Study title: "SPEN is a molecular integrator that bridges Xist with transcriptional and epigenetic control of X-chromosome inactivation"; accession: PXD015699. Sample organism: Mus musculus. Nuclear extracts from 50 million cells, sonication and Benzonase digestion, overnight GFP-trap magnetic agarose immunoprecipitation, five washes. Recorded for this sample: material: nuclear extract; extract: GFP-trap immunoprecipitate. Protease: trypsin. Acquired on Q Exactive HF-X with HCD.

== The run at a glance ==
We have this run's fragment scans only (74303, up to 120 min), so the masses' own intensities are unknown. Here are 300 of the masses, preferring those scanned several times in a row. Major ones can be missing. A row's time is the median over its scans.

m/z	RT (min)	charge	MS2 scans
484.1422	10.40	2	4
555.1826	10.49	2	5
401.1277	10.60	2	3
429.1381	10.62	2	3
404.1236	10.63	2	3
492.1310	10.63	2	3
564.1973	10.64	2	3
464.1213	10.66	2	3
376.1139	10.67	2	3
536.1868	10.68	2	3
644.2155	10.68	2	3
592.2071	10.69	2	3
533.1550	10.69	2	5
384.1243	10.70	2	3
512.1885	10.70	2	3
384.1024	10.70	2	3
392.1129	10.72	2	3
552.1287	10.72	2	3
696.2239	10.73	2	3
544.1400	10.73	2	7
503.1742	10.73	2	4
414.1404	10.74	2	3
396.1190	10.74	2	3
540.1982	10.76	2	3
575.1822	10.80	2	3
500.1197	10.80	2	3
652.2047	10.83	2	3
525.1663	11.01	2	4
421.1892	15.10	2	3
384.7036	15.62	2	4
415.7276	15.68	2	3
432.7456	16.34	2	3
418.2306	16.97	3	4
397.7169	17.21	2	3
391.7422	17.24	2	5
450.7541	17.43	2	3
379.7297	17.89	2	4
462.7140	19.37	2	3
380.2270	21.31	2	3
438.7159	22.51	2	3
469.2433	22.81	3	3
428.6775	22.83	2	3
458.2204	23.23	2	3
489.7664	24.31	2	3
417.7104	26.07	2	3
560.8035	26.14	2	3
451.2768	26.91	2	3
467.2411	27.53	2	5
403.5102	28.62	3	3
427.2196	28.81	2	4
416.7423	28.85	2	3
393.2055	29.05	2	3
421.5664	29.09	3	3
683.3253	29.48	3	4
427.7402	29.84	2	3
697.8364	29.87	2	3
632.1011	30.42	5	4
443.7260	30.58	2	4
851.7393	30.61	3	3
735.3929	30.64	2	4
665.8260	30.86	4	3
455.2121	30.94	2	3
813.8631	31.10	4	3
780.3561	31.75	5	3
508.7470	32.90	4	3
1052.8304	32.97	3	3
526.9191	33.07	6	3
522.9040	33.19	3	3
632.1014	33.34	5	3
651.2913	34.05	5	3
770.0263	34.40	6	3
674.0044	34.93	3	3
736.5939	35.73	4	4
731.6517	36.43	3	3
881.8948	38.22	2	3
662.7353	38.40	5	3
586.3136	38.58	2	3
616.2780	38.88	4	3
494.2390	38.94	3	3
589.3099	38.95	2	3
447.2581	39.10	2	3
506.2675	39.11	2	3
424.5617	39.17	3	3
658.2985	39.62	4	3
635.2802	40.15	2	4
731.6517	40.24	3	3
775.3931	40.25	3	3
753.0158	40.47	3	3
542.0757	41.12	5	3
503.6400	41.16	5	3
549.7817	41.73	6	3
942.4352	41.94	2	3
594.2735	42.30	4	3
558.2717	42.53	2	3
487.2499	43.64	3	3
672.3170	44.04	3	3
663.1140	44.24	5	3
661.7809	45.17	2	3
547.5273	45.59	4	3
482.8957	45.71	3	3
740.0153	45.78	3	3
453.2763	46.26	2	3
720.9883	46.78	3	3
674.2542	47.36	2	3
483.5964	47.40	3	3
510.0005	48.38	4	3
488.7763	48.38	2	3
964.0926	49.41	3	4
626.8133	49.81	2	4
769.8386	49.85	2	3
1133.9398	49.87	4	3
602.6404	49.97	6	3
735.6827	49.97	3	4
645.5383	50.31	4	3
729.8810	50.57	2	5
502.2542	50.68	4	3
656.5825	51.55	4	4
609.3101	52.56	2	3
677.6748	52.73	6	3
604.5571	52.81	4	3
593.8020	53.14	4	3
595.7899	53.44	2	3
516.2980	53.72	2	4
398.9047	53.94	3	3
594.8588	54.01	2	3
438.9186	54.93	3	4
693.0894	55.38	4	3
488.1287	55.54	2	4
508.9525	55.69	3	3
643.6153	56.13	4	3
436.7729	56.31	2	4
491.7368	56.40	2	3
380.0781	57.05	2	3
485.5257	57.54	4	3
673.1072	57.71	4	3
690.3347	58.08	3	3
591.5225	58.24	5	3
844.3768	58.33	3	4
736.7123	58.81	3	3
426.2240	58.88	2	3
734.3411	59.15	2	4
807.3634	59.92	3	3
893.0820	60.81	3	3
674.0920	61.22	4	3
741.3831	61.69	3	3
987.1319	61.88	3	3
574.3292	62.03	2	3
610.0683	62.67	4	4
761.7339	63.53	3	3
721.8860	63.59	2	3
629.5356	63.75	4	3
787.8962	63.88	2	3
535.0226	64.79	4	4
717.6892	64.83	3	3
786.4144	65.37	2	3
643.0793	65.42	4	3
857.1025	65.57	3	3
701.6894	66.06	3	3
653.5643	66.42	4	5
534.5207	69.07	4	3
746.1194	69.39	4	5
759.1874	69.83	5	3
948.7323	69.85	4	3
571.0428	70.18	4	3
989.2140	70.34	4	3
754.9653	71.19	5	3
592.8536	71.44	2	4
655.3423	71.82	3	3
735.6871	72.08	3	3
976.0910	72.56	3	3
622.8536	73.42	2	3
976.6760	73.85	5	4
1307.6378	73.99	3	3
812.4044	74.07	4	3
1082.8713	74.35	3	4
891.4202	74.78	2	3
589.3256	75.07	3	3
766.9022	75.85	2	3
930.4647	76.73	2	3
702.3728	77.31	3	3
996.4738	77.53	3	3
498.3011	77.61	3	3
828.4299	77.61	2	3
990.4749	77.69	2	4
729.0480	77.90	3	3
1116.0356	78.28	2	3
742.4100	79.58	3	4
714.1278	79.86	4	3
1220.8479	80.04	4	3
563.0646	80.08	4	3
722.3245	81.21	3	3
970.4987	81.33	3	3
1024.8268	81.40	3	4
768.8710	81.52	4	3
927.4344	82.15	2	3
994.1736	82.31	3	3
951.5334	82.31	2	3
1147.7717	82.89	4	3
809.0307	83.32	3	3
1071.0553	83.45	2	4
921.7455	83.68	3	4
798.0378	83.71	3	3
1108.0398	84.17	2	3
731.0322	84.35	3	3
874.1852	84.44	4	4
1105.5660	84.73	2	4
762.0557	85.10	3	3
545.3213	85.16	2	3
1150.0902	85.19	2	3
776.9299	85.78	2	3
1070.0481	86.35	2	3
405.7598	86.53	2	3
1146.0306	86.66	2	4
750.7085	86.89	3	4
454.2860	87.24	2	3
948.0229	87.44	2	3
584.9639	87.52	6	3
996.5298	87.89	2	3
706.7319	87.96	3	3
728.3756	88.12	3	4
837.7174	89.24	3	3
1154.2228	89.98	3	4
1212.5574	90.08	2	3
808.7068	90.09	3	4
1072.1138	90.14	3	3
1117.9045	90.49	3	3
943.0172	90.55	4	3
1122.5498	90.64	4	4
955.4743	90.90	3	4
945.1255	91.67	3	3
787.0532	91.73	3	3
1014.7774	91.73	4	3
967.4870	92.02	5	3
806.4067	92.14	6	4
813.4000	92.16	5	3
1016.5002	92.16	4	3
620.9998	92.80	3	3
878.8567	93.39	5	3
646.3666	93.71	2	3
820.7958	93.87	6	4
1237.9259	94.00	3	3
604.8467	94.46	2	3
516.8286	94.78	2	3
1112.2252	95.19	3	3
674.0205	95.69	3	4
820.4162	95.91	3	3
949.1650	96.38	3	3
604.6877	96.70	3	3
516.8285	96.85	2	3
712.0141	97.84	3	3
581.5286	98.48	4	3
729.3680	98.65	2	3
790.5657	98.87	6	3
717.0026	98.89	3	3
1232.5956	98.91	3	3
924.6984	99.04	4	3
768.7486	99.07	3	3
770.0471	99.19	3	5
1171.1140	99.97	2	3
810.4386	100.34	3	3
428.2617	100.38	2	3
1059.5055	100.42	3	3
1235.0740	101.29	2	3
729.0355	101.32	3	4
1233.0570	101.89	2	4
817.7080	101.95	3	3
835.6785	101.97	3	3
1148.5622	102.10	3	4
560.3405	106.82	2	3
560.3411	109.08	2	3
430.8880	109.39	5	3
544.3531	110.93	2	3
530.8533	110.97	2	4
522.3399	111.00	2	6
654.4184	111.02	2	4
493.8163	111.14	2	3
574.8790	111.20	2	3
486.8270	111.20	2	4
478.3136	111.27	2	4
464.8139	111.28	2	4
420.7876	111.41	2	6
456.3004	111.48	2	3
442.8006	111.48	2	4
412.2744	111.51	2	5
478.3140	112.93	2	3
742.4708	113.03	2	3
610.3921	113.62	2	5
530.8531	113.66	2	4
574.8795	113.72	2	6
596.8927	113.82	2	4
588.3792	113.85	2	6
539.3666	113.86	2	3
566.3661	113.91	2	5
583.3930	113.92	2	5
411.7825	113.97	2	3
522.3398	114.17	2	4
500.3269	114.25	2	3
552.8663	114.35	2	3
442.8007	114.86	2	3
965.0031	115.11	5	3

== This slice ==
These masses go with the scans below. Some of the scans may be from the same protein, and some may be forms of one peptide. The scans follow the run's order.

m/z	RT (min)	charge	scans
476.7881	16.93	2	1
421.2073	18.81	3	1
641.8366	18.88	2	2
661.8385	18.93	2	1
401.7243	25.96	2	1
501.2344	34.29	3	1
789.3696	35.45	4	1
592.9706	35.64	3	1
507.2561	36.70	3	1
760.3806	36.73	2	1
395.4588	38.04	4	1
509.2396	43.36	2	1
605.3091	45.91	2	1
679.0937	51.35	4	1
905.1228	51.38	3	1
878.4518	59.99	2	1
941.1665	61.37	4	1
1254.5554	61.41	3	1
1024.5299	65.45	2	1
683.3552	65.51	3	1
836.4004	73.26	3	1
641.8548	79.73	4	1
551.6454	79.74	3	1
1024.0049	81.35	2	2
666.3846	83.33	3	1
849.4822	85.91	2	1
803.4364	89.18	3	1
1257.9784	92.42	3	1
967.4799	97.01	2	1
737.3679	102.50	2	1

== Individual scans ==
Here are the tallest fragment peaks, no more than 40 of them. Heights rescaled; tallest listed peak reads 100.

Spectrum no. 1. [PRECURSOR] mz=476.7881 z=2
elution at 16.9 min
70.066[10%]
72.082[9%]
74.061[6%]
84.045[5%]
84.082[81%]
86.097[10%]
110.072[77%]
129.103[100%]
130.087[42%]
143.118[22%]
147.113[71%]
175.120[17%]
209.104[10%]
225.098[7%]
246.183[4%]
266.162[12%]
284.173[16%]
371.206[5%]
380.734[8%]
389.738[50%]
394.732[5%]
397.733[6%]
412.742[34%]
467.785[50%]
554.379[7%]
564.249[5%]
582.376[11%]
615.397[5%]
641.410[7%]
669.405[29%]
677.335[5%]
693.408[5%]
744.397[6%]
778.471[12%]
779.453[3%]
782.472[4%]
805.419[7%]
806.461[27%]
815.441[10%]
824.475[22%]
Assigned peaks:
129.103 → y1-H2O
84.082 → imm K-NH3
110.072 → imm H
147.113 → y1
467.785 → precursor-H2O 2+
130.087 → y1-NH3
412.742 → y7 2+
669.405 → b6
806.461 → b7
824.475 → y7
284.173 → y2
266.162 → y2-H2O
778.471 → a7
582.376 → b5
70.066 → imm P
72.082 → imm V
225.098 → SH internal
554.379 → a5
641.410 → a6
74.061 → imm T
371.206 → y3
394.732 → b7-H2O 2+
Match: KRTPVSHK
Estimated confidence: 98%
Protein: Hairy and enhancer of split-related protein HELT (Helt, Q7TS99)

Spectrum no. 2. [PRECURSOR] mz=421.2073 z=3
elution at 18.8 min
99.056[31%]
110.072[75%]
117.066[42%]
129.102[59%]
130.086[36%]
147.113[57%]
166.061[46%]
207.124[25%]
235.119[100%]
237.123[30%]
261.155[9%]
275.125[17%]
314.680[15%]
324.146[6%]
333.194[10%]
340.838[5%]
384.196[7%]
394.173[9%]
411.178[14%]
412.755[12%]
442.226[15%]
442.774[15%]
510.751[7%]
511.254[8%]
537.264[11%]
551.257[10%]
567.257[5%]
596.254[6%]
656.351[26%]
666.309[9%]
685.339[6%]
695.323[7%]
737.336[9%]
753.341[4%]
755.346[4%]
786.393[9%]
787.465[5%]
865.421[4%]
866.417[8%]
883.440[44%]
Assigned peaks:
110.072 → imm H
129.102 → y1-H2O
147.113 → y1
883.440 → y7
117.066 → a2
130.086 → y1-NH3
442.226 → y7 2+
333.194 → y2
551.257 → PTTNH internal
737.336 → PTTNHW internal
786.393 → y6
511.254 → y8 2+ isotope
866.417 → y7-NH3
510.751 → y8 2+
685.339 → y5
340.838 → y8 3+
567.257 → y4-NH3
865.421 → y7-H2O
Match: GSPHPTTNHWK
Estimated confidence: 99%
Protein: Ubiquitin carboxyl-terminal hydrolase 30 (Usp30, Q3UN04)

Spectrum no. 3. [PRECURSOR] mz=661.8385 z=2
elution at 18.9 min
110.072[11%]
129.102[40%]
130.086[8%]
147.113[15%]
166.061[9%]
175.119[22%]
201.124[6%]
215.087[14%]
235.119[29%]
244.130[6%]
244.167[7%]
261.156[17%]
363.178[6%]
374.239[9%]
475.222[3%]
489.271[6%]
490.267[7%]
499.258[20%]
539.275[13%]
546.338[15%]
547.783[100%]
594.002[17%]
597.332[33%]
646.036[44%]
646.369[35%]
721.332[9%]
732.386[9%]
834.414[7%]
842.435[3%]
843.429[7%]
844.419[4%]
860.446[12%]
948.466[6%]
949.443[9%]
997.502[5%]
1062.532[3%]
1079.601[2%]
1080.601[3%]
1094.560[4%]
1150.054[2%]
Assigned peaks:
547.783 → y9 2+
129.102 → y1-H2O
235.119 → PH internal
499.258 → y8 2+
261.156 → y2
147.113 → y1
539.275 → y9-NH3 2+
860.446 → y7
110.072 → imm H
374.239 → y3
721.332 → PHQKDD internal
732.386 → y6
949.443 → b8
130.086 → y1-NH3
834.414 → b7
843.429 → y7-NH3
489.271 → y4
363.178 → PHQ internal
201.124 → a2
244.130 → y2-NH3
997.502 → y8
1094.560 → y9
475.222 → b8 2+
1062.532 → b9
842.435 → y7-H2O
Match: LDPHQKDDINK
Estimated confidence: 99%
Protein: DnaJ homolog subfamily C member 2 (Dnajc2, P54103)

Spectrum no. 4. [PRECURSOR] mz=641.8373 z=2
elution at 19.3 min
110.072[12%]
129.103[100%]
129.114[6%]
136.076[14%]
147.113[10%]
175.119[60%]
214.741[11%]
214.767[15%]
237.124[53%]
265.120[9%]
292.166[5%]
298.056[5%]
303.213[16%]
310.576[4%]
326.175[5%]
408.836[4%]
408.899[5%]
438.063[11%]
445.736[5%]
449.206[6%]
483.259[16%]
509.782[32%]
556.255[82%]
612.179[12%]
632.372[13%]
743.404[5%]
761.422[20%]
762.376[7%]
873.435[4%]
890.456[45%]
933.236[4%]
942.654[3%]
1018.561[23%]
Assigned peaks:
129.103 → y1-H2O
237.124 → a2
890.456 → y7
509.782 → y8 2+
1018.561 → y8
761.422 → y6
303.213 → y2
136.076 → imm Y
632.372 → y5
147.113 → y1
265.120 → b2
129.114 → imm R
445.736 → y7 2+
743.404 → y6-H2O
873.435 → y7-NH3
Match: TYKEETLDRK
Estimated confidence: 99%
Protein: LINE-1 type transposase domain-containing protein 1 (L1td1, Q587J6)

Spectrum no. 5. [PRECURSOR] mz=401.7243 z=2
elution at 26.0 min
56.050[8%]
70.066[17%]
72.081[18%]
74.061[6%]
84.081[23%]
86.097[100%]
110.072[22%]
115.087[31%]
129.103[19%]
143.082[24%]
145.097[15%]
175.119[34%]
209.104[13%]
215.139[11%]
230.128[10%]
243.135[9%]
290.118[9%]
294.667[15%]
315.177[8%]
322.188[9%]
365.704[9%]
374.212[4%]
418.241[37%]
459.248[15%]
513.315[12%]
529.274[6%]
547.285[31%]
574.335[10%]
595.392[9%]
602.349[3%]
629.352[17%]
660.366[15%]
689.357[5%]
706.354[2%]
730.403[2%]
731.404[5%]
Assigned peaks:
86.097 → imm L/I
418.241 → y4
175.119 → y1
115.087 → a2
547.285 → y5
143.082 → b2
72.081 → imm V
660.366 → y6
215.139 → LE-CO internal
243.135 → LE internal
529.274 → y5-H2O
731.404 → y7
Match: AALEGVSR
Estimated confidence: 95%
Protein: E3 ubiquitin-protein ligase TRIM32 (Trim32, Q8CH72)

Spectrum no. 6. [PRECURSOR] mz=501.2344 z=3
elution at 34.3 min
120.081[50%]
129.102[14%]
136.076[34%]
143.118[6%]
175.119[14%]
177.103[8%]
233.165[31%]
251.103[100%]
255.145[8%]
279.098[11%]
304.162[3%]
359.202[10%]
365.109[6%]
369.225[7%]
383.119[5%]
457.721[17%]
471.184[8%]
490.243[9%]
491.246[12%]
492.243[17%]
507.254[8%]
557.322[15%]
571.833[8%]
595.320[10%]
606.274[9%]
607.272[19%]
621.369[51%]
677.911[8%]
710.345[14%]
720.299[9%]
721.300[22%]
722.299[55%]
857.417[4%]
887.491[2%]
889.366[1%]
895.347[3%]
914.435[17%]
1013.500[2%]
Assigned peaks:
120.081 → imm F
136.076 → imm Y
914.435 → y7
457.721 → y7 2+
175.119 → y1
710.345 → y5
595.320 → y4
507.254 → y8 2+
471.184 → b5-H2O
857.417 → y6
304.162 → y2
1013.500 → y8
889.366 → b9-H2O
Match: QDSSAVGFDYKER
Estimated confidence: 99%
Protein: Src substrate cortactin (Cttn, Q60598)

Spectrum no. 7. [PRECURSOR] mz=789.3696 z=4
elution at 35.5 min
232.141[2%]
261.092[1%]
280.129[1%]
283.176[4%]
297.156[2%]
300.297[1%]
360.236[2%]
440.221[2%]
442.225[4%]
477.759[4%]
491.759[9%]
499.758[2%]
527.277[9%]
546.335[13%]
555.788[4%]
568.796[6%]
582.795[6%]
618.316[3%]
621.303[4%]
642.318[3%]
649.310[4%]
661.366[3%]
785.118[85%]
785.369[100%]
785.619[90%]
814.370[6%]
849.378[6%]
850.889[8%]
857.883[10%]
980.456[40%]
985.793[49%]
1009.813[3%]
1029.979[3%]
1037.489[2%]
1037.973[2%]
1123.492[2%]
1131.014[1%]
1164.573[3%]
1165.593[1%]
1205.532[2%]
Assigned peaks: no assignments
Match: unassigned

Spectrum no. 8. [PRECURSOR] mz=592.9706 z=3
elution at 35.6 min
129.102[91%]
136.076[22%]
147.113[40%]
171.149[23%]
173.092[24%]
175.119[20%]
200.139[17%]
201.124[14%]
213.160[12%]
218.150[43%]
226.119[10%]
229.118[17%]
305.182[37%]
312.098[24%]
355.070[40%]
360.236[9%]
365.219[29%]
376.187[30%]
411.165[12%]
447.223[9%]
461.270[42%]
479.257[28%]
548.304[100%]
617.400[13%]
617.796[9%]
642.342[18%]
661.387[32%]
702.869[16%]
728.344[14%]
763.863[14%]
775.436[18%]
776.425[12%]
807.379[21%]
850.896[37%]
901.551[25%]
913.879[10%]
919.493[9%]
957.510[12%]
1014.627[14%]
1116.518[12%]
Assigned peaks:
548.304 → y6
129.102 → y1-H2O
218.150 → y2
461.270 → y5
147.113 → y1
305.182 → y3
661.387 → y7
807.379 → b17-NH3 2+
775.436 → y8
642.342 → b6
200.139 → y2-H2O
201.124 → y2-NH3
1116.518 → b11
919.493 → y10
Match: VDKGIETDGSNLSGVSAK
Estimated confidence: 99%
Protein: Suppressor of fused homolog (Sufu, Q9Z0P7)

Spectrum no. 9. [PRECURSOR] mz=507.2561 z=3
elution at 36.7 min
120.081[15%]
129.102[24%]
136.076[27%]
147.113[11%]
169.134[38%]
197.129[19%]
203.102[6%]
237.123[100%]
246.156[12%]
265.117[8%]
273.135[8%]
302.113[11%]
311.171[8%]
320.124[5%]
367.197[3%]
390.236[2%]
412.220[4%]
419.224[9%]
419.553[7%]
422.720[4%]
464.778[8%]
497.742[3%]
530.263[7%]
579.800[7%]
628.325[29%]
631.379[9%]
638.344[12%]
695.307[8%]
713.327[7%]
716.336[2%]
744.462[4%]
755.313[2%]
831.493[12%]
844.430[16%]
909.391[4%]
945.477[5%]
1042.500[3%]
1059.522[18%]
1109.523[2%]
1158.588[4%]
Assigned peaks:
237.123 → a2
169.134 → PV-CO internal
628.325 → y10 2+
136.076 → imm Y
129.102 → y1-H2O
197.129 → PV internal
1059.522 → y8
844.430 → y6
147.113 → y1
265.117 → b2
311.171 → PVN internal
530.263 → y8 2+
579.800 → y9 2+
945.477 → y7
1158.588 → y9
422.720 → y6 2+
412.220 → PVNT internal
1042.500 → y8-NH3
Match: TYPVNTPERWEK
Estimated confidence: 99%
Protein: DnaJ homolog subfamily C member 2 (Dnajc2, P54103)

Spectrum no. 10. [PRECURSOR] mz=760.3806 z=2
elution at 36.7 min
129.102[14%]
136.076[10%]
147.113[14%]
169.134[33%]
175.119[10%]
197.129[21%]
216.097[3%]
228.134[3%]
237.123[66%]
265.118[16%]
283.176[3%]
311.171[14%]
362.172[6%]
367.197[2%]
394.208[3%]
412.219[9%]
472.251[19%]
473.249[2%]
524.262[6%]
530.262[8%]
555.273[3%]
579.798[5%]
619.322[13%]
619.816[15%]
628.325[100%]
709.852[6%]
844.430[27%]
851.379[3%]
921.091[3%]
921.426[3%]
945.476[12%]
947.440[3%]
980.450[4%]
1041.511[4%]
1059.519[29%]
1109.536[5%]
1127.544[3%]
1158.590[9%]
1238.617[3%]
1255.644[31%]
The same neutral mass as scan 9, at another charge and at about the same time. Shared peaks include scan 9's y1, y6, y7, y8, y8 2+, y9, y9 2+ and y10 2+.
Assigned peaks:
628.325 → y10 2+
237.123 → a2
169.134 → PV-CO internal
1255.644 → y10
1059.519 → y8
844.430 → y6
197.129 → PV internal
265.118 → b2
619.816 → y10-NH3 2+
311.171 → PVN internal
147.113 → y1
129.102 → y1-H2O
619.322 → y10-H2O 2+
945.476 → y7
136.076 → imm Y
1158.590 → y9
412.219 → PVNT internal
530.262 → y8 2+
709.852 → y11 2+
362.172 → b3
579.798 → y9 2+
1238.617 → y10-NH3
216.097 → NT internal
Match: TYPVNTPERWEK
Estimated confidence: 99%
Protein: DnaJ homolog subfamily C member 2 (Dnajc2, P54103)

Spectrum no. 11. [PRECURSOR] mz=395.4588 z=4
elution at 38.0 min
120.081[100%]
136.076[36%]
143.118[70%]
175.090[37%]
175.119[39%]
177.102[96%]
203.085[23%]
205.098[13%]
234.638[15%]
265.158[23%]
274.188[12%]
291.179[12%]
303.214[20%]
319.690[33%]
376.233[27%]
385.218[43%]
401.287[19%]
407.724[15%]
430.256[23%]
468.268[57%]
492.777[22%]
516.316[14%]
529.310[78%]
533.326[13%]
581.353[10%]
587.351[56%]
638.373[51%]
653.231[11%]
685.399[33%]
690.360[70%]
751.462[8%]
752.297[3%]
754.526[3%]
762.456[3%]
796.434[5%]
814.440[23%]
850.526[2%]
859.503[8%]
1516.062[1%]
Assigned peaks:
468.268 → y4
638.373 → y6
175.119 → y1
136.076 → imm Y
319.690 → y6 2+
376.233 → y7 2+
234.638 → y4 2+
291.179 → y5 2+
274.188 → y2
581.353 → y5
751.462 → y7
850.526 → y8
Match: NQDHYAVLGLGHVR
Estimated confidence: 99%
Protein: DnaJ homolog subfamily C member 2 (Dnajc2, P54103)

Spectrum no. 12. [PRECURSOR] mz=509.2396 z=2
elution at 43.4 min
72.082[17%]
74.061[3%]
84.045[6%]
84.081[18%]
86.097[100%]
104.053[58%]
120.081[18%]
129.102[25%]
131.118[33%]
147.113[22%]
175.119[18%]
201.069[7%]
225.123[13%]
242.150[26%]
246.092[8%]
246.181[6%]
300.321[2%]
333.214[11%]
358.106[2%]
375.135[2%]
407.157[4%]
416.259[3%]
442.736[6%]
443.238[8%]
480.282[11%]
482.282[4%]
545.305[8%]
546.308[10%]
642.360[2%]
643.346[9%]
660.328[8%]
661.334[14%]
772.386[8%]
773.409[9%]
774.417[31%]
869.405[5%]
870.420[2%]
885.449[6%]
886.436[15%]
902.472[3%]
Assigned peaks:
104.053 → imm M
129.102 → y1-H2O
147.113 → y1
84.081 → imm K-NH3
120.081 → imm F
72.082 → imm V
886.436 → y7
480.282 → y4
333.214 → y3
643.346 → y5
246.092 → b2
772.386 → y6
84.045 → imm E-H2O
246.181 → y2
869.405 → y7-NH3
407.157 → NEY internal
358.106 → b3-NH3
375.135 → b3
Match: MNEYFSVK
Estimated confidence: 99%
Protein: ARL14 effector protein-like (Arl14epl, Q3UKZ7)

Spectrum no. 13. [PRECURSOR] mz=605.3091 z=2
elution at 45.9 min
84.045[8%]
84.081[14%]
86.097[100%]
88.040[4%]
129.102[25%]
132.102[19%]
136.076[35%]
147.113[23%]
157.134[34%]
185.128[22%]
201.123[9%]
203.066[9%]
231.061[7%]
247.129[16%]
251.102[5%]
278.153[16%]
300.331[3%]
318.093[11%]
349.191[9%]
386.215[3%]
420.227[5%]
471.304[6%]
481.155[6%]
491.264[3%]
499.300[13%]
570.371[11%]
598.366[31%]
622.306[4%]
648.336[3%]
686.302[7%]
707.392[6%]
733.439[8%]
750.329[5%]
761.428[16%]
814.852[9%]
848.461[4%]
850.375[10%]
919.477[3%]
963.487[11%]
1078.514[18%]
Assigned peaks:
86.097 → imm L/I
136.076 → imm Y
598.366 → b5
132.102 → y1
1078.514 → b9
247.129 → y2
761.428 → b6
499.300 → b4
318.093 → SDD internal
570.371 → a5
963.487 → b8
203.066 → SD internal
84.045 → imm Q-NH3
733.439 → a6
231.061 → DD internal
471.304 → a4
481.155 → YSDD internal
251.102 → YS internal
848.461 → b7
88.040 → imm D
386.215 → b3
Match: RTQIVYSDDL
Estimated confidence: 99%
Protein: Negative elongation factor E (Nelfe, P19426)
Likely also present: LAEQAERYDDMAAAMK (3+), giving y1 147.113, b2 185.128, y2 278.153, y3 349.191, y4 420.227, y5 491.264, y6 622.306

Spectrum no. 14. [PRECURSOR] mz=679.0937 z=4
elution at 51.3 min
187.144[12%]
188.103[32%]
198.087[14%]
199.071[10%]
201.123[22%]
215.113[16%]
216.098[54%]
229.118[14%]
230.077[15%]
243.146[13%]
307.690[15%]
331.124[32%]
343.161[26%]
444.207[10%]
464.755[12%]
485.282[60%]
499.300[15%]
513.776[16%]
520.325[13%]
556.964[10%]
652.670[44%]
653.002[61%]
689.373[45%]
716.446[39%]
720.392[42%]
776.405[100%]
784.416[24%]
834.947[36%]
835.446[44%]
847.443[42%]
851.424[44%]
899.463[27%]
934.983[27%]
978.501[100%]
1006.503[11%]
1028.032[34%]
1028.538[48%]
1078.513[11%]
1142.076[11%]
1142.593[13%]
Assigned peaks:
978.501 → y17 2+
653.002 → y17 3+ isotope
216.098 → b2
1028.538 → y18 2+ isotope
652.670 → y17 3+
835.446 → y14 2+ isotope
720.392 → y12 2+
834.947 → y14 2+
1028.032 → y18 2+
331.124 → TND internal
188.103 → a2
899.463 → y15 2+
934.983 → y16 2+
343.161 → NDL internal
784.416 → y13 2+
201.123 → DL-CO internal
513.776 → y8 2+
230.077 → ND internal
307.690 → y5 2+
198.087 → b2-H2O
229.118 → DL internal
1142.076 → y20 2+
444.207 → TNDL internal
556.964 → y14 3+
199.071 → b2-NH3
Match: NTTNDLVSAETQSTPKPWEVRPSR
Estimated confidence: 90%
Protein: RecQ-mediated genome instability protein 1 (Rmi1, Q9D4G9)

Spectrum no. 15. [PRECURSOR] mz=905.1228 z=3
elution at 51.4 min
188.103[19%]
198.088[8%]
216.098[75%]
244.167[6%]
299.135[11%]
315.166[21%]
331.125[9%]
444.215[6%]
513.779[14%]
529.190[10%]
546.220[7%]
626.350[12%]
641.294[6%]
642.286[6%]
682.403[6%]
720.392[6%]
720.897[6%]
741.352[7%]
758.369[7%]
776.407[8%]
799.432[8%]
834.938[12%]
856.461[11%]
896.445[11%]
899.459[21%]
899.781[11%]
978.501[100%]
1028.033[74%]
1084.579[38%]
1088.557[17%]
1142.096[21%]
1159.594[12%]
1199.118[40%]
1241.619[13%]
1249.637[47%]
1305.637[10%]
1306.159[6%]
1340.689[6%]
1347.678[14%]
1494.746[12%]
The same neutral mass as scan 14, at another charge and at about the same time. Recurring here: scan 14's b2, y8 2+, y12 2+, y14 2+, y15 2+, y17 2+, y18 2+ and y20 2+.
Assigned peaks:
978.501 → y17 2+
216.098 → b2
1028.033 → y18 2+
1249.637 → y22 2+
1199.118 → y21 2+
1084.579 → y19 2+
1142.096 → y20 2+
899.459 → y15 2+
188.103 → a2
513.779 → y8 2+
626.350 → y10 2+
834.938 → y14 2+
299.135 → b3-H2O
529.190 → b5-NH3
331.125 → TND internal
198.088 → b2-H2O
741.352 → b7-NH3
546.220 → b5
758.369 → b7
720.897 → y12 2+ isotope
641.294 → b6-H2O
720.392 → y12 2+
Match: NTTNDLVSAETQSTPKPWEVRPSR
Estimated confidence: 90%
Protein: RecQ-mediated genome instability protein 1 (Rmi1, Q9D4G9)

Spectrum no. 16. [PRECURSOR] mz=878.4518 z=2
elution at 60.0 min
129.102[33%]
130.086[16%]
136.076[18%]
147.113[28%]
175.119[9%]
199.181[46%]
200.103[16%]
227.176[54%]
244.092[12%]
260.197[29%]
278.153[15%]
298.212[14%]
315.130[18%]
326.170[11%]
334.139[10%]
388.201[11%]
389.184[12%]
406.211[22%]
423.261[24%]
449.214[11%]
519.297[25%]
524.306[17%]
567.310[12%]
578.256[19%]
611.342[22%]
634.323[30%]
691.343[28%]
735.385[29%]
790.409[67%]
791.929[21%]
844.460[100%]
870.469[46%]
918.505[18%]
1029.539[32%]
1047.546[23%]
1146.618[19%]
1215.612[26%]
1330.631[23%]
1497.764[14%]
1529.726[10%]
Assigned peaks:
844.460 → y7
227.176 → b2
199.181 → a2
129.102 → y1-H2O
1029.539 → y9
634.323 → y5
147.113 → y1
1215.612 → y11
519.297 → y4
1330.631 → y12
406.211 → y3
315.130 → AQD internal
200.103 → AQ internal
130.086 → y1-NH3
278.153 → y2
298.212 → b3
389.184 → y3-NH3
567.310 → PIDIQ internal
244.092 → QD internal
326.170 → PID internal
388.201 → y3-H2O
1529.726 → y14
Match: ILAQDGEGQPIDIQMK
Estimated confidence: 99%
Protein: Filamin-B (Flnb, Q80X90)
Likely also present: RYEEIVKEVSTYIK (2+), giving y2 260.197, y3 423.261, b3 449.214, y4 524.306, b4 578.256, y5 611.342, b5 691.343, b6 790.409, b7 918.505, b8 1047.546, b9 1146.618, b12 1497.764

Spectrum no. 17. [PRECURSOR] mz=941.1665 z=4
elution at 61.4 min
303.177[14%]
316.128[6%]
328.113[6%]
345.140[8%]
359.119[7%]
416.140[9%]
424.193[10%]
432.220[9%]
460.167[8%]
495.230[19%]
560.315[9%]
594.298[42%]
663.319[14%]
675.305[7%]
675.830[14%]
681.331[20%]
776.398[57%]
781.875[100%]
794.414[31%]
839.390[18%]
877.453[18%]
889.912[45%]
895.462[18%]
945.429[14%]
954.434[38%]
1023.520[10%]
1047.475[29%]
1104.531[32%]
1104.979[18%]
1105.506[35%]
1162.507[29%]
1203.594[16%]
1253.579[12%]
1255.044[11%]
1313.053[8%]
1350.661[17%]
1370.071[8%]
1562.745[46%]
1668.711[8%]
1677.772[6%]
Assigned peaks:
781.875 → y13 2+
1562.745 → y13
889.912 → y15 2+
594.298 → b7
954.434 → y16 2+
1104.531 → y9
794.414 → b9
1047.475 → y17 2+
1162.507 → y19 2+
681.331 → b8
495.230 → b6
1104.979 → y18 2+
839.390 → y14 2+
877.453 → b10-H2O
895.462 → b10
1350.661 → y11
1203.594 → y10
945.429 → y16-H2O 2+
303.177 → y2
663.319 → b8-H2O
675.830 → y11 2+
1253.579 → b13
1255.044 → y22 2+
1023.520 → b11
424.193 → b5
560.315 → y4
416.140 → QDDG internal
432.220 → y3
460.167 → TQDD internal
1370.071 → y24 2+
1668.711 → b18
345.140 → TQD internal
675.305 → b15-H2O 2+
359.119 → QDD internal
328.113 → DPD internal
1677.772 → y14
316.128 → WE internal
Match: ASAGHAVSITQDDGGADDWETDPDFVNDVSEKEQR
Estimated confidence: 99%
Protein: Src substrate cortactin (Cttn, Q60598)

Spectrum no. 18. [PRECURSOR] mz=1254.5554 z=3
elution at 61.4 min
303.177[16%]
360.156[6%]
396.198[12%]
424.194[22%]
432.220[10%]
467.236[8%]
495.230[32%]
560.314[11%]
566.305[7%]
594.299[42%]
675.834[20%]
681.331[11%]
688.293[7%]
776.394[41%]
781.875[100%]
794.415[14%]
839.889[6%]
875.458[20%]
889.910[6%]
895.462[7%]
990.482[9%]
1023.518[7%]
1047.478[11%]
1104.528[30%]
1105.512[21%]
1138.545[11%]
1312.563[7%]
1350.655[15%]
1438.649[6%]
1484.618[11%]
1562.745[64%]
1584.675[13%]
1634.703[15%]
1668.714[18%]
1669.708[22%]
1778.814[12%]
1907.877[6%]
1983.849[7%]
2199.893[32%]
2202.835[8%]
The same neutral mass as scan 17, at another charge and at about the same time. Shared peaks include that scan's y4, y9, y11, y11 2+, y13, y13 2+, y15 2+ and y17 2+.
Assigned peaks:
781.875 → y13 2+
1562.745 → y13
594.299 → b7
776.394 → y6
495.230 → b6
2199.893 → b22
1104.528 → y9
1669.708 → b18 isotope
424.194 → b5
675.834 → y11 2+
875.458 → y7
1668.714 → b18
303.177 → y2
1350.655 → y11
794.415 → b9
1584.675 → y28 2+
1778.814 → y15
396.198 → a5
1047.478 → y17 2+
1484.618 → y26 2+
681.331 → b8
560.314 → y4
1138.545 → b12
432.220 → y3
990.482 → y8
467.236 → a6
566.305 → a7
895.462 → b10
1023.518 → b11
1312.563 → y23 2+
688.293 → PDFVND internal
1983.849 → b20
889.910 → y15 2+
360.156 → PDF internal
1438.649 → b16
1907.877 → y16
Match: ASAGHAVSITQDDGGADDWETDPDFVNDVSEKEQR
Estimated confidence: 99%
Protein: Src substrate cortactin (Cttn, Q60598)

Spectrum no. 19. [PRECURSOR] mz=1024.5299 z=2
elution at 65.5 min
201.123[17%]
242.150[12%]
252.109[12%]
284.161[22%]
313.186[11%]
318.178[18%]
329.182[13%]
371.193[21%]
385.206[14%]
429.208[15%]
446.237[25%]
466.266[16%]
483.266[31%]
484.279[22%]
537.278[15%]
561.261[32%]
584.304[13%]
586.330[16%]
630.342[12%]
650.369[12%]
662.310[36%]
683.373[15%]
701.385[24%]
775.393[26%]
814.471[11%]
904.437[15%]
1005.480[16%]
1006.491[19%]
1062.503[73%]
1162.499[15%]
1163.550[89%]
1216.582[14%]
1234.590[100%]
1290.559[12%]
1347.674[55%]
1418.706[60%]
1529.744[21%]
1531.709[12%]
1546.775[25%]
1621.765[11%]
Assigned peaks:
1234.590 → y12
1163.550 → y11
1062.503 → y10
1418.706 → y14
1347.674 → y13
662.310 → y6
561.261 → y5
775.393 → y7
446.237 → y4
1546.775 → y15
701.385 → b7
284.161 → b3-H2O
484.279 → b5-H2O
371.193 → b4-H2O
1529.744 → y15-NH3
1006.491 → y9 isotope
318.178 → y3
201.123 → b2
1005.480 → y9
683.373 → b7-H2O
429.208 → y4-NH3
904.437 → y8
1216.582 → y12-H2O
329.182 → SLQ internal
242.150 → LQ internal
630.342 → b6
814.471 → b8
313.186 → LQA internal
Match: VTTSLQALATGTELTDQNGK
Estimated confidence: 99%
Protein: Serine/threonine-protein kinase VRK3 (Vrk3, Q8K3G5)

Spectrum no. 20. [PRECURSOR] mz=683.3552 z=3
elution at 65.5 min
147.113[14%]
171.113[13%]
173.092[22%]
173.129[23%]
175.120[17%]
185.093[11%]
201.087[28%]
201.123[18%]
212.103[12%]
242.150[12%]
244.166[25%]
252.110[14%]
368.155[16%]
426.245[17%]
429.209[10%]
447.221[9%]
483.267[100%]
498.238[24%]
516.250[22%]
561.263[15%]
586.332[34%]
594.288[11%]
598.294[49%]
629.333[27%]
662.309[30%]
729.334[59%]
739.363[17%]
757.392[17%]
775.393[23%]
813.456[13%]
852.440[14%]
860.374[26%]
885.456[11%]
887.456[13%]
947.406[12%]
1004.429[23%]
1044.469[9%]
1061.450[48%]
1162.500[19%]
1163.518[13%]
The same neutral mass as scan 19, at another charge and at about the same time. The peaks in common include that scan's b2, y5, y6 and y7.
Assigned peaks:
662.309 → y6
775.393 → y7
173.129 → a2
201.123 → b2
561.263 → y5
147.113 → y1
429.209 → y4-NH3
Match: VTTSLQALATGTELTDQNGK
Estimated confidence: 90%
Protein: Serine/threonine-protein kinase VRK3 (Vrk3, Q8K3G5)
Likely also present: TPMSVLQQTGGSMMDGPGPR (3+), giving y1 175.120, y4 426.245, y5 483.267, b5 516.250, y6 598.294, b6 629.333, y7 729.334, b7 757.392, y8 860.374, y9 947.406, y10 1004.429, y11 1061.450, y12 1162.500

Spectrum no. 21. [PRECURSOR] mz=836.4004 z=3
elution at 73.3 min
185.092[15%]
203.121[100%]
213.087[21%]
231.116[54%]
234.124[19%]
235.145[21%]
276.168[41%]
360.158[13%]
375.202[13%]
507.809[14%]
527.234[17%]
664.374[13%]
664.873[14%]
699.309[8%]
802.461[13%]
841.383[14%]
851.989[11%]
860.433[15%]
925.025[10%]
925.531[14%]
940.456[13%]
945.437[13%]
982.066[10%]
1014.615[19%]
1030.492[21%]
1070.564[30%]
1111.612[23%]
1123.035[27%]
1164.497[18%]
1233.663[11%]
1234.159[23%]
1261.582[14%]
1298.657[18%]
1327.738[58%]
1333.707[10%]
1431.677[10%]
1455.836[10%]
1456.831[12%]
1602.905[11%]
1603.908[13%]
Assigned peaks:
276.168 → y2
1123.035 → y20 2+
235.145 → a2
1030.492 → y18 2+
945.437 → y16 2+
Match: VYGQGLSEGRTFEMSDFIVDTR
Estimated confidence: 60%
Protein: Filamin-B (Flnb, Q80X90), if the peptide is right
Likely also present: VMEPDPYSDHVAAVAQSSAGSDLFVFKPSEPRPLYIQK (5+), giving b2 231.116, b3 360.158, y8 1014.615, y11 1327.738, y12 1455.836, y13 1602.905

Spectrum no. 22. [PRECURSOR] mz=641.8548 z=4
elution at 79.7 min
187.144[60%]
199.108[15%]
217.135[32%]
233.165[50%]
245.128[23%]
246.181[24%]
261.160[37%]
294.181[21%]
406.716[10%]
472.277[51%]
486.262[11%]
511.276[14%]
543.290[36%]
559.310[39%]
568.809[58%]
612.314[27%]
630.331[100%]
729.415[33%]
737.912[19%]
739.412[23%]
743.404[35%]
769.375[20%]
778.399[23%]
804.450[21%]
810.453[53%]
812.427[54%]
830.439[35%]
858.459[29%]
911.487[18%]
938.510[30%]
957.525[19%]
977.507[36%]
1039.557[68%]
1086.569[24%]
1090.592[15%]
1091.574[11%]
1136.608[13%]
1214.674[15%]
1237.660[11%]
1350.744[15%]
Assigned peaks:
812.427 → b8-H2O
472.277 → y4
233.165 → FL-CO internal
559.310 → y5
261.160 → FL internal
543.290 → b5
977.507 → b9
743.404 → b7
830.439 → b8
729.415 → y7
858.459 → y8
612.314 → b6-H2O
1086.569 → y10
246.181 → y2
804.450 → b14 2+
737.912 → y13 2+
957.525 → y9
1090.592 → b10
1214.674 → y11
1350.744 → b12
1237.660 → b11
406.716 → b8-H2O 2+
Match: RIASDSLSFLFIKEVEVASPEVK
Estimated confidence: 99%
Protein: LINE-1 type transposase domain-containing protein 1 (L1td1, Q587J6)

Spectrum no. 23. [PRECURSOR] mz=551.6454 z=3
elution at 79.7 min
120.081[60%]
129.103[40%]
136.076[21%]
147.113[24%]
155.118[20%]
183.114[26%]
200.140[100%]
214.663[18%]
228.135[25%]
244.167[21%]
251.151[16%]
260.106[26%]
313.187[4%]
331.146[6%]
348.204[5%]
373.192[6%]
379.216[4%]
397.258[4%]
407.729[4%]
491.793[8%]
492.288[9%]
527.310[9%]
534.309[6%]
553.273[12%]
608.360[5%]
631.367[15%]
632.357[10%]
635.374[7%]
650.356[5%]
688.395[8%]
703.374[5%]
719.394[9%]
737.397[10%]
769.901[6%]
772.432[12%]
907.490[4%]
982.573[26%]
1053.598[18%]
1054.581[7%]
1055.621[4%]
Assigned peaks:
200.140 → a2
120.081 → imm F
129.103 → y1-H2O
982.573 → y8
260.106 → GAM internal
228.135 → b2
147.113 → y1
1053.598 → y9
251.151 → LH internal
772.432 → y6
737.397 → PLHFLE internal
527.310 → y9 2+
491.793 → y8 2+
635.374 → y5
373.192 → IGAM internal
608.360 → PLHFL internal
348.204 → PLH internal
Match: NIGAMIAPLHFLEVK
Estimated confidence: 90%
Protein: Jun dimerization protein 2 (Jdp2, P97875)

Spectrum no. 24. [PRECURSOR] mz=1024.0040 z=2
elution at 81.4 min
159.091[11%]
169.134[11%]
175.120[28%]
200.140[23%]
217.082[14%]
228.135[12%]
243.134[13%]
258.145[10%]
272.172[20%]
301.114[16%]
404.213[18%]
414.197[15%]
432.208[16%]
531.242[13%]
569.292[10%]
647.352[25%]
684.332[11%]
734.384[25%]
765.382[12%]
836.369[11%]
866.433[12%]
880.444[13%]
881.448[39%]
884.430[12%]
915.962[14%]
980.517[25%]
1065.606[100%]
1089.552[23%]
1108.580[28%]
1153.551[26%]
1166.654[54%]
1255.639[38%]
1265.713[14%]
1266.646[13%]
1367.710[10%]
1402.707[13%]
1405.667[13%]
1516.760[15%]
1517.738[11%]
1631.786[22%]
Assigned peaks:
881.448 → y7
1255.639 → y10
175.120 → y1
1108.580 → y9
647.352 → y5
734.384 → y6
980.517 → y8
1631.786 → y13
1516.760 → y12
915.962 → y15 2+
217.082 → b2
1402.707 → y11
531.242 → b5
880.444 → y14 2+
Match: SEAKDNFFQVFSPVFER
Estimated confidence: 99%
Protein: DnaJ homolog subfamily C member 2 (Dnajc2, P54103)

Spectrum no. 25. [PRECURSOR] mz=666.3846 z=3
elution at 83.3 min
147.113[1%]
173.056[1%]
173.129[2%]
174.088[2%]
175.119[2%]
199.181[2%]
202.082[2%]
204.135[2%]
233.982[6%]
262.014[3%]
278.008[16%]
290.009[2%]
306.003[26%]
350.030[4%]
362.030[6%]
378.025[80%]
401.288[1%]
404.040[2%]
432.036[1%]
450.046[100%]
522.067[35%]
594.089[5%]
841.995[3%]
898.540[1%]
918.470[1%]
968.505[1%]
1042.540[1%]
Assigned peaks:
841.995 → y15 2+
204.135 → y2
202.082 → b2
174.088 → a2
147.113 → y1
898.540 → y16 2+
Match: NSLSDLNIDRINLVILGK
Estimated confidence: 60%
Protein: Rho GTPase-activating protein 35 (Arhgap35, Q91YM2), if the peptide is right

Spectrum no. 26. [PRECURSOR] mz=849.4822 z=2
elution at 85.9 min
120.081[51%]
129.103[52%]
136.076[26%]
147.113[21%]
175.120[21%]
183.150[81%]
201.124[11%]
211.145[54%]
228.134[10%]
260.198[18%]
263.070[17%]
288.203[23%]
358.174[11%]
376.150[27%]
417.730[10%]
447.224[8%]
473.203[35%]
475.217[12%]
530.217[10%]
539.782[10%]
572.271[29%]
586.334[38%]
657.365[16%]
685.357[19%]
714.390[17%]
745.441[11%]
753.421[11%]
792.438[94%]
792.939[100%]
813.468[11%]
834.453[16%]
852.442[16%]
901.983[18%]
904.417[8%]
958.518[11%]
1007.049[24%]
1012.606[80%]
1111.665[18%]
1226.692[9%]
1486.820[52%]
Assigned peaks: no assignments
Match: not identified

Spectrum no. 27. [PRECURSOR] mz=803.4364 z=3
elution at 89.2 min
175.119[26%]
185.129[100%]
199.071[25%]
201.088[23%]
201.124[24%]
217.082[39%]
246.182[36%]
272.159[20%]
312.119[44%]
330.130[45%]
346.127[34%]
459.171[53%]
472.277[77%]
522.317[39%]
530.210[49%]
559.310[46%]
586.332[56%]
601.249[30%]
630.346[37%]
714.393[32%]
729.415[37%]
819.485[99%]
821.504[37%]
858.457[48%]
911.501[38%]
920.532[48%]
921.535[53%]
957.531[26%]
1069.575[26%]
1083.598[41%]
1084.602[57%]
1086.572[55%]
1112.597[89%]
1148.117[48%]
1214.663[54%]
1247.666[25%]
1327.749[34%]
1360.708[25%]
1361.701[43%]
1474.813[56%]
Compared with scan 22, this peptide measures about 156.10 Da lighter. The peaks in common include that scan's y2, y4, y5, y7, y8, y9, y10 and y11.
Assigned peaks:
185.129 → b2
1112.597 → y20 2+
472.277 → y4
1474.813 → y13
1086.572 → y10
1214.663 → y11
858.457 → y8
1148.117 → y21 2+
559.310 → y5
911.501 → y16 2+
729.415 → y7
630.346 → y6
246.182 → y2
1327.749 → y12
957.531 → y9
201.124 → SL internal
272.159 → b3
Match: IASDSLSFLFIKEVEVASPEVK
Estimated confidence: 99%
Protein: LINE-1 type transposase domain-containing protein 1 (L1td1, Q587J6)

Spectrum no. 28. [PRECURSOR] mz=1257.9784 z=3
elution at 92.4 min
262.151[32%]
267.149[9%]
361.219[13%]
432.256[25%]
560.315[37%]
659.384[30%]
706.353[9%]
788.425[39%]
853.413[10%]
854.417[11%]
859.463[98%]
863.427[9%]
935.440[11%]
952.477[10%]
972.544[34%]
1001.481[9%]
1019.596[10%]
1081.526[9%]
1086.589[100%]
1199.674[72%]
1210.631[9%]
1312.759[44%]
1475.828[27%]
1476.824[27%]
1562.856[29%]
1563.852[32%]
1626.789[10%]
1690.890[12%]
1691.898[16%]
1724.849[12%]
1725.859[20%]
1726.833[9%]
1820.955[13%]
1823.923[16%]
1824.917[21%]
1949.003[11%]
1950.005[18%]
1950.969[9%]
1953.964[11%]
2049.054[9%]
Assigned peaks:
1086.589 → y10
859.463 → y8
1199.674 → y11
1312.759 → y12
788.425 → y7
560.315 → y5
972.544 → y9
1563.852 → y14 isotope
262.151 → y2
659.384 → y6
1562.856 → y14
1476.824 → y13 isotope
1475.828 → y13
432.256 → y4
1824.917 → b17 isotope
1725.859 → b16 isotope
1950.005 → y17 isotope
1823.923 → b17
361.219 → y3
1724.849 → b16
1949.003 → y17
854.417 → b16-NH3 2+
952.477 → b9
853.413 → b8
1081.526 → b10
267.149 → a2
706.353 → b7-H2O
Match: FFTGSLAEVEKSNSQVVEEQSYLLNIAEVQAVSR
Estimated confidence: 99%
Protein: E3 ubiquitin-protein ligase TRIM32 (Trim32, Q8CH72)

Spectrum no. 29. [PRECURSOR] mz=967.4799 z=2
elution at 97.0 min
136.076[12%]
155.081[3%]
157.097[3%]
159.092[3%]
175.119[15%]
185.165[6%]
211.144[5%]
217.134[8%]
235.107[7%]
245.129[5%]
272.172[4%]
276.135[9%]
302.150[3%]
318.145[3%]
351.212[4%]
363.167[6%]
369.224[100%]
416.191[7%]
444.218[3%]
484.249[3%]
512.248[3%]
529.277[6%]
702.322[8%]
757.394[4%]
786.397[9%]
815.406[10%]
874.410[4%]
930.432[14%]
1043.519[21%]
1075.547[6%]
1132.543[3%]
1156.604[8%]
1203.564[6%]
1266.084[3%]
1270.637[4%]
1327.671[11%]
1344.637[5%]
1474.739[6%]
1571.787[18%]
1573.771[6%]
Assigned peaks:
369.224 → y3
1043.519 → y9
1571.787 → y14
175.119 → y1
930.432 → y8
1327.671 → y12
815.406 → y7
276.135 → b3
786.397 → y14 2+
702.322 → y6
217.134 → PF-CO internal
1156.604 → y10
235.107 → FS internal
416.191 → PFGN internal
363.167 → b4
1474.739 → y13
529.277 → PFGNI internal
245.129 → PF internal
272.172 → y2
351.212 → y3-H2O
1270.637 → y11
874.410 → b9-NH3
302.150 → PFG internal
484.249 → y4
Match: GAFSPFGNIIDLSMDPPR
Estimated confidence: 99%
Protein: Negative elongation factor E (Nelfe, P19426)

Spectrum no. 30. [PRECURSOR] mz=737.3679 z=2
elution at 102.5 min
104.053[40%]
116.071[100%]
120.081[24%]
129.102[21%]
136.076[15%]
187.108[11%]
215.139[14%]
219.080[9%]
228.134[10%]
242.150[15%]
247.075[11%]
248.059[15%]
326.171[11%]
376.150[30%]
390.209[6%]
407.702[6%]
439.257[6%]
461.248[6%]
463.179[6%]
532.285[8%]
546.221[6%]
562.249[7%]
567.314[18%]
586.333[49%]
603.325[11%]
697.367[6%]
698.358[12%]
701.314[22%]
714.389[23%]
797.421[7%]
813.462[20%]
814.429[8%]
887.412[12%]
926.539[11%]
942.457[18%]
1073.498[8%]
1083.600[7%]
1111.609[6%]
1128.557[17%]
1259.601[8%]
Assigned peaks:
116.071 → y1
104.053 → imm M
376.150 → PYD internal
701.314 → PYDPLD internal
567.314 → PLDLQ internal
1128.557 → b10
136.076 → imm Y
215.139 → y2
698.358 → PLDLQM internal
887.412 → b8
326.171 → DPL internal
187.108 → b2
1259.601 → b11
562.249 → b5
797.421 → y7-H2O
439.257 → PLDL internal
Match: VSPYDPLDLQMVP
Estimated confidence: 99%
Protein: Serine/threonine-protein kinase VRK3 (Vrk3, Q8K3G5)

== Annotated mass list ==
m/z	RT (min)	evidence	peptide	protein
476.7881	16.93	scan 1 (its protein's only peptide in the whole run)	KRTPVSHK	Helt (rests on one peptide)
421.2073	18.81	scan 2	GSPHPTTNHWK	Usp30
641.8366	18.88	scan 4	TYKEETLDRK	L1td1
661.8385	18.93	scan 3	LDPHQKDDINK	Dnajc2
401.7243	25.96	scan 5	AALEGVSR	Trim32
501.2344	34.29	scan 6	QDSSAVGFDYKER	Cttn
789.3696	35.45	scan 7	unassigned	-
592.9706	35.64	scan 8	VDKGIETDGSNLSGVSAK	Sufu
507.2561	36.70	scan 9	TYPVNTPERWEK	Dnajc2
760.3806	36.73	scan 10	TYPVNTPERWEK	Dnajc2
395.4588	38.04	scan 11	NQDHYAVLGLGHVR	Dnajc2
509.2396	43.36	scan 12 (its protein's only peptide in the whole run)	MNEYFSVK	Arl14epl (rests on one peptide)
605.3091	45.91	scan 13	RTQIVYSDDL	Nelfe
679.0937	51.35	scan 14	NTTNDLVSAETQSTPKPWEVRPSR	Rmi1
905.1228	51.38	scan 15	NTTNDLVSAETQSTPKPWEVRPSR	Rmi1
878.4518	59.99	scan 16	ILAQDGEGQPIDIQMK	Flnb
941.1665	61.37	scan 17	ASAGHAVSITQDDGGADDWETDPDFVNDVSEKEQR	Cttn
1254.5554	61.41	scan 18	ASAGHAVSITQDDGGADDWETDPDFVNDVSEKEQR	Cttn
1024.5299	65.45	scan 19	VTTSLQALATGTELTDQNGK	Vrk3
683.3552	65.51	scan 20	VTTSLQALATGTELTDQNGK	Vrk3
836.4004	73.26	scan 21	VYGQGLSEGRTFEMSDFIVDTR (uncertain)	Flnb, if the peptide is right
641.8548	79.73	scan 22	RIASDSLSFLFIKEVEVASPEVK	L1td1
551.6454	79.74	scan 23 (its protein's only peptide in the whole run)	NIGAMIAPLHFLEVK	Jdp2 (rests on one peptide)
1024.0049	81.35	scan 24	SEAKDNFFQVFSPVFER	Dnajc2
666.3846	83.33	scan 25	NSLSDLNIDRINLVILGK (uncertain)	Arhgap35, if the peptide is right
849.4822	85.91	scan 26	unassigned	-
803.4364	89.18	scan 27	IASDSLSFLFIKEVEVASPEVK	L1td1
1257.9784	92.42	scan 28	FFTGSLAEVEKSNSQVVEEQSYLLNIAEVQAVSR	Trim32
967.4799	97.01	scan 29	GAFSPFGNIIDLSMDPPR	Nelfe
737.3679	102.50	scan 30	VSPYDPLDLQMVP	Vrk3

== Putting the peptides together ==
- Scans 3, 9, 10, 11 and 24: 4 peptides of DnaJ homolog subfamily C member 2 (Dnajc2, P54103). These scans cover residues 86-99, 172-188, 509-519 and 568-579 of its 621 residues.
- Scans 4, 22 and 27: 3 peptides of LINE-1 type transposase domain-containing protein 1 (L1td1, Q587J6). These scans cover residues 305-337 of its 782 residues.
- Scans 5 and 28: 2 peptides of E3 ubiquitin-protein ligase TRIM32 (Trim32, Q8CH72). These scans cover residues 169-176 and 206-239 of its 655 residues.
- Scans 6, 17 and 18: 2 peptides of Src substrate cortactin (Cttn, Q60598). These scans cover residues 4-38 and 280-292 of its 546 residues.
- Scans 13 and 29: 2 peptides of Negative elongation factor E (Nelfe, P19426). These scans cover residues 282-299 and 366-375 of its 375 residues.
- Scans 19, 20 and 30: 2 peptides of Serine/threonine-protein kinase VRK3 (Vrk3, Q8K3G5). These scans cover residues 124-143 and 441-453 of its 453 residues.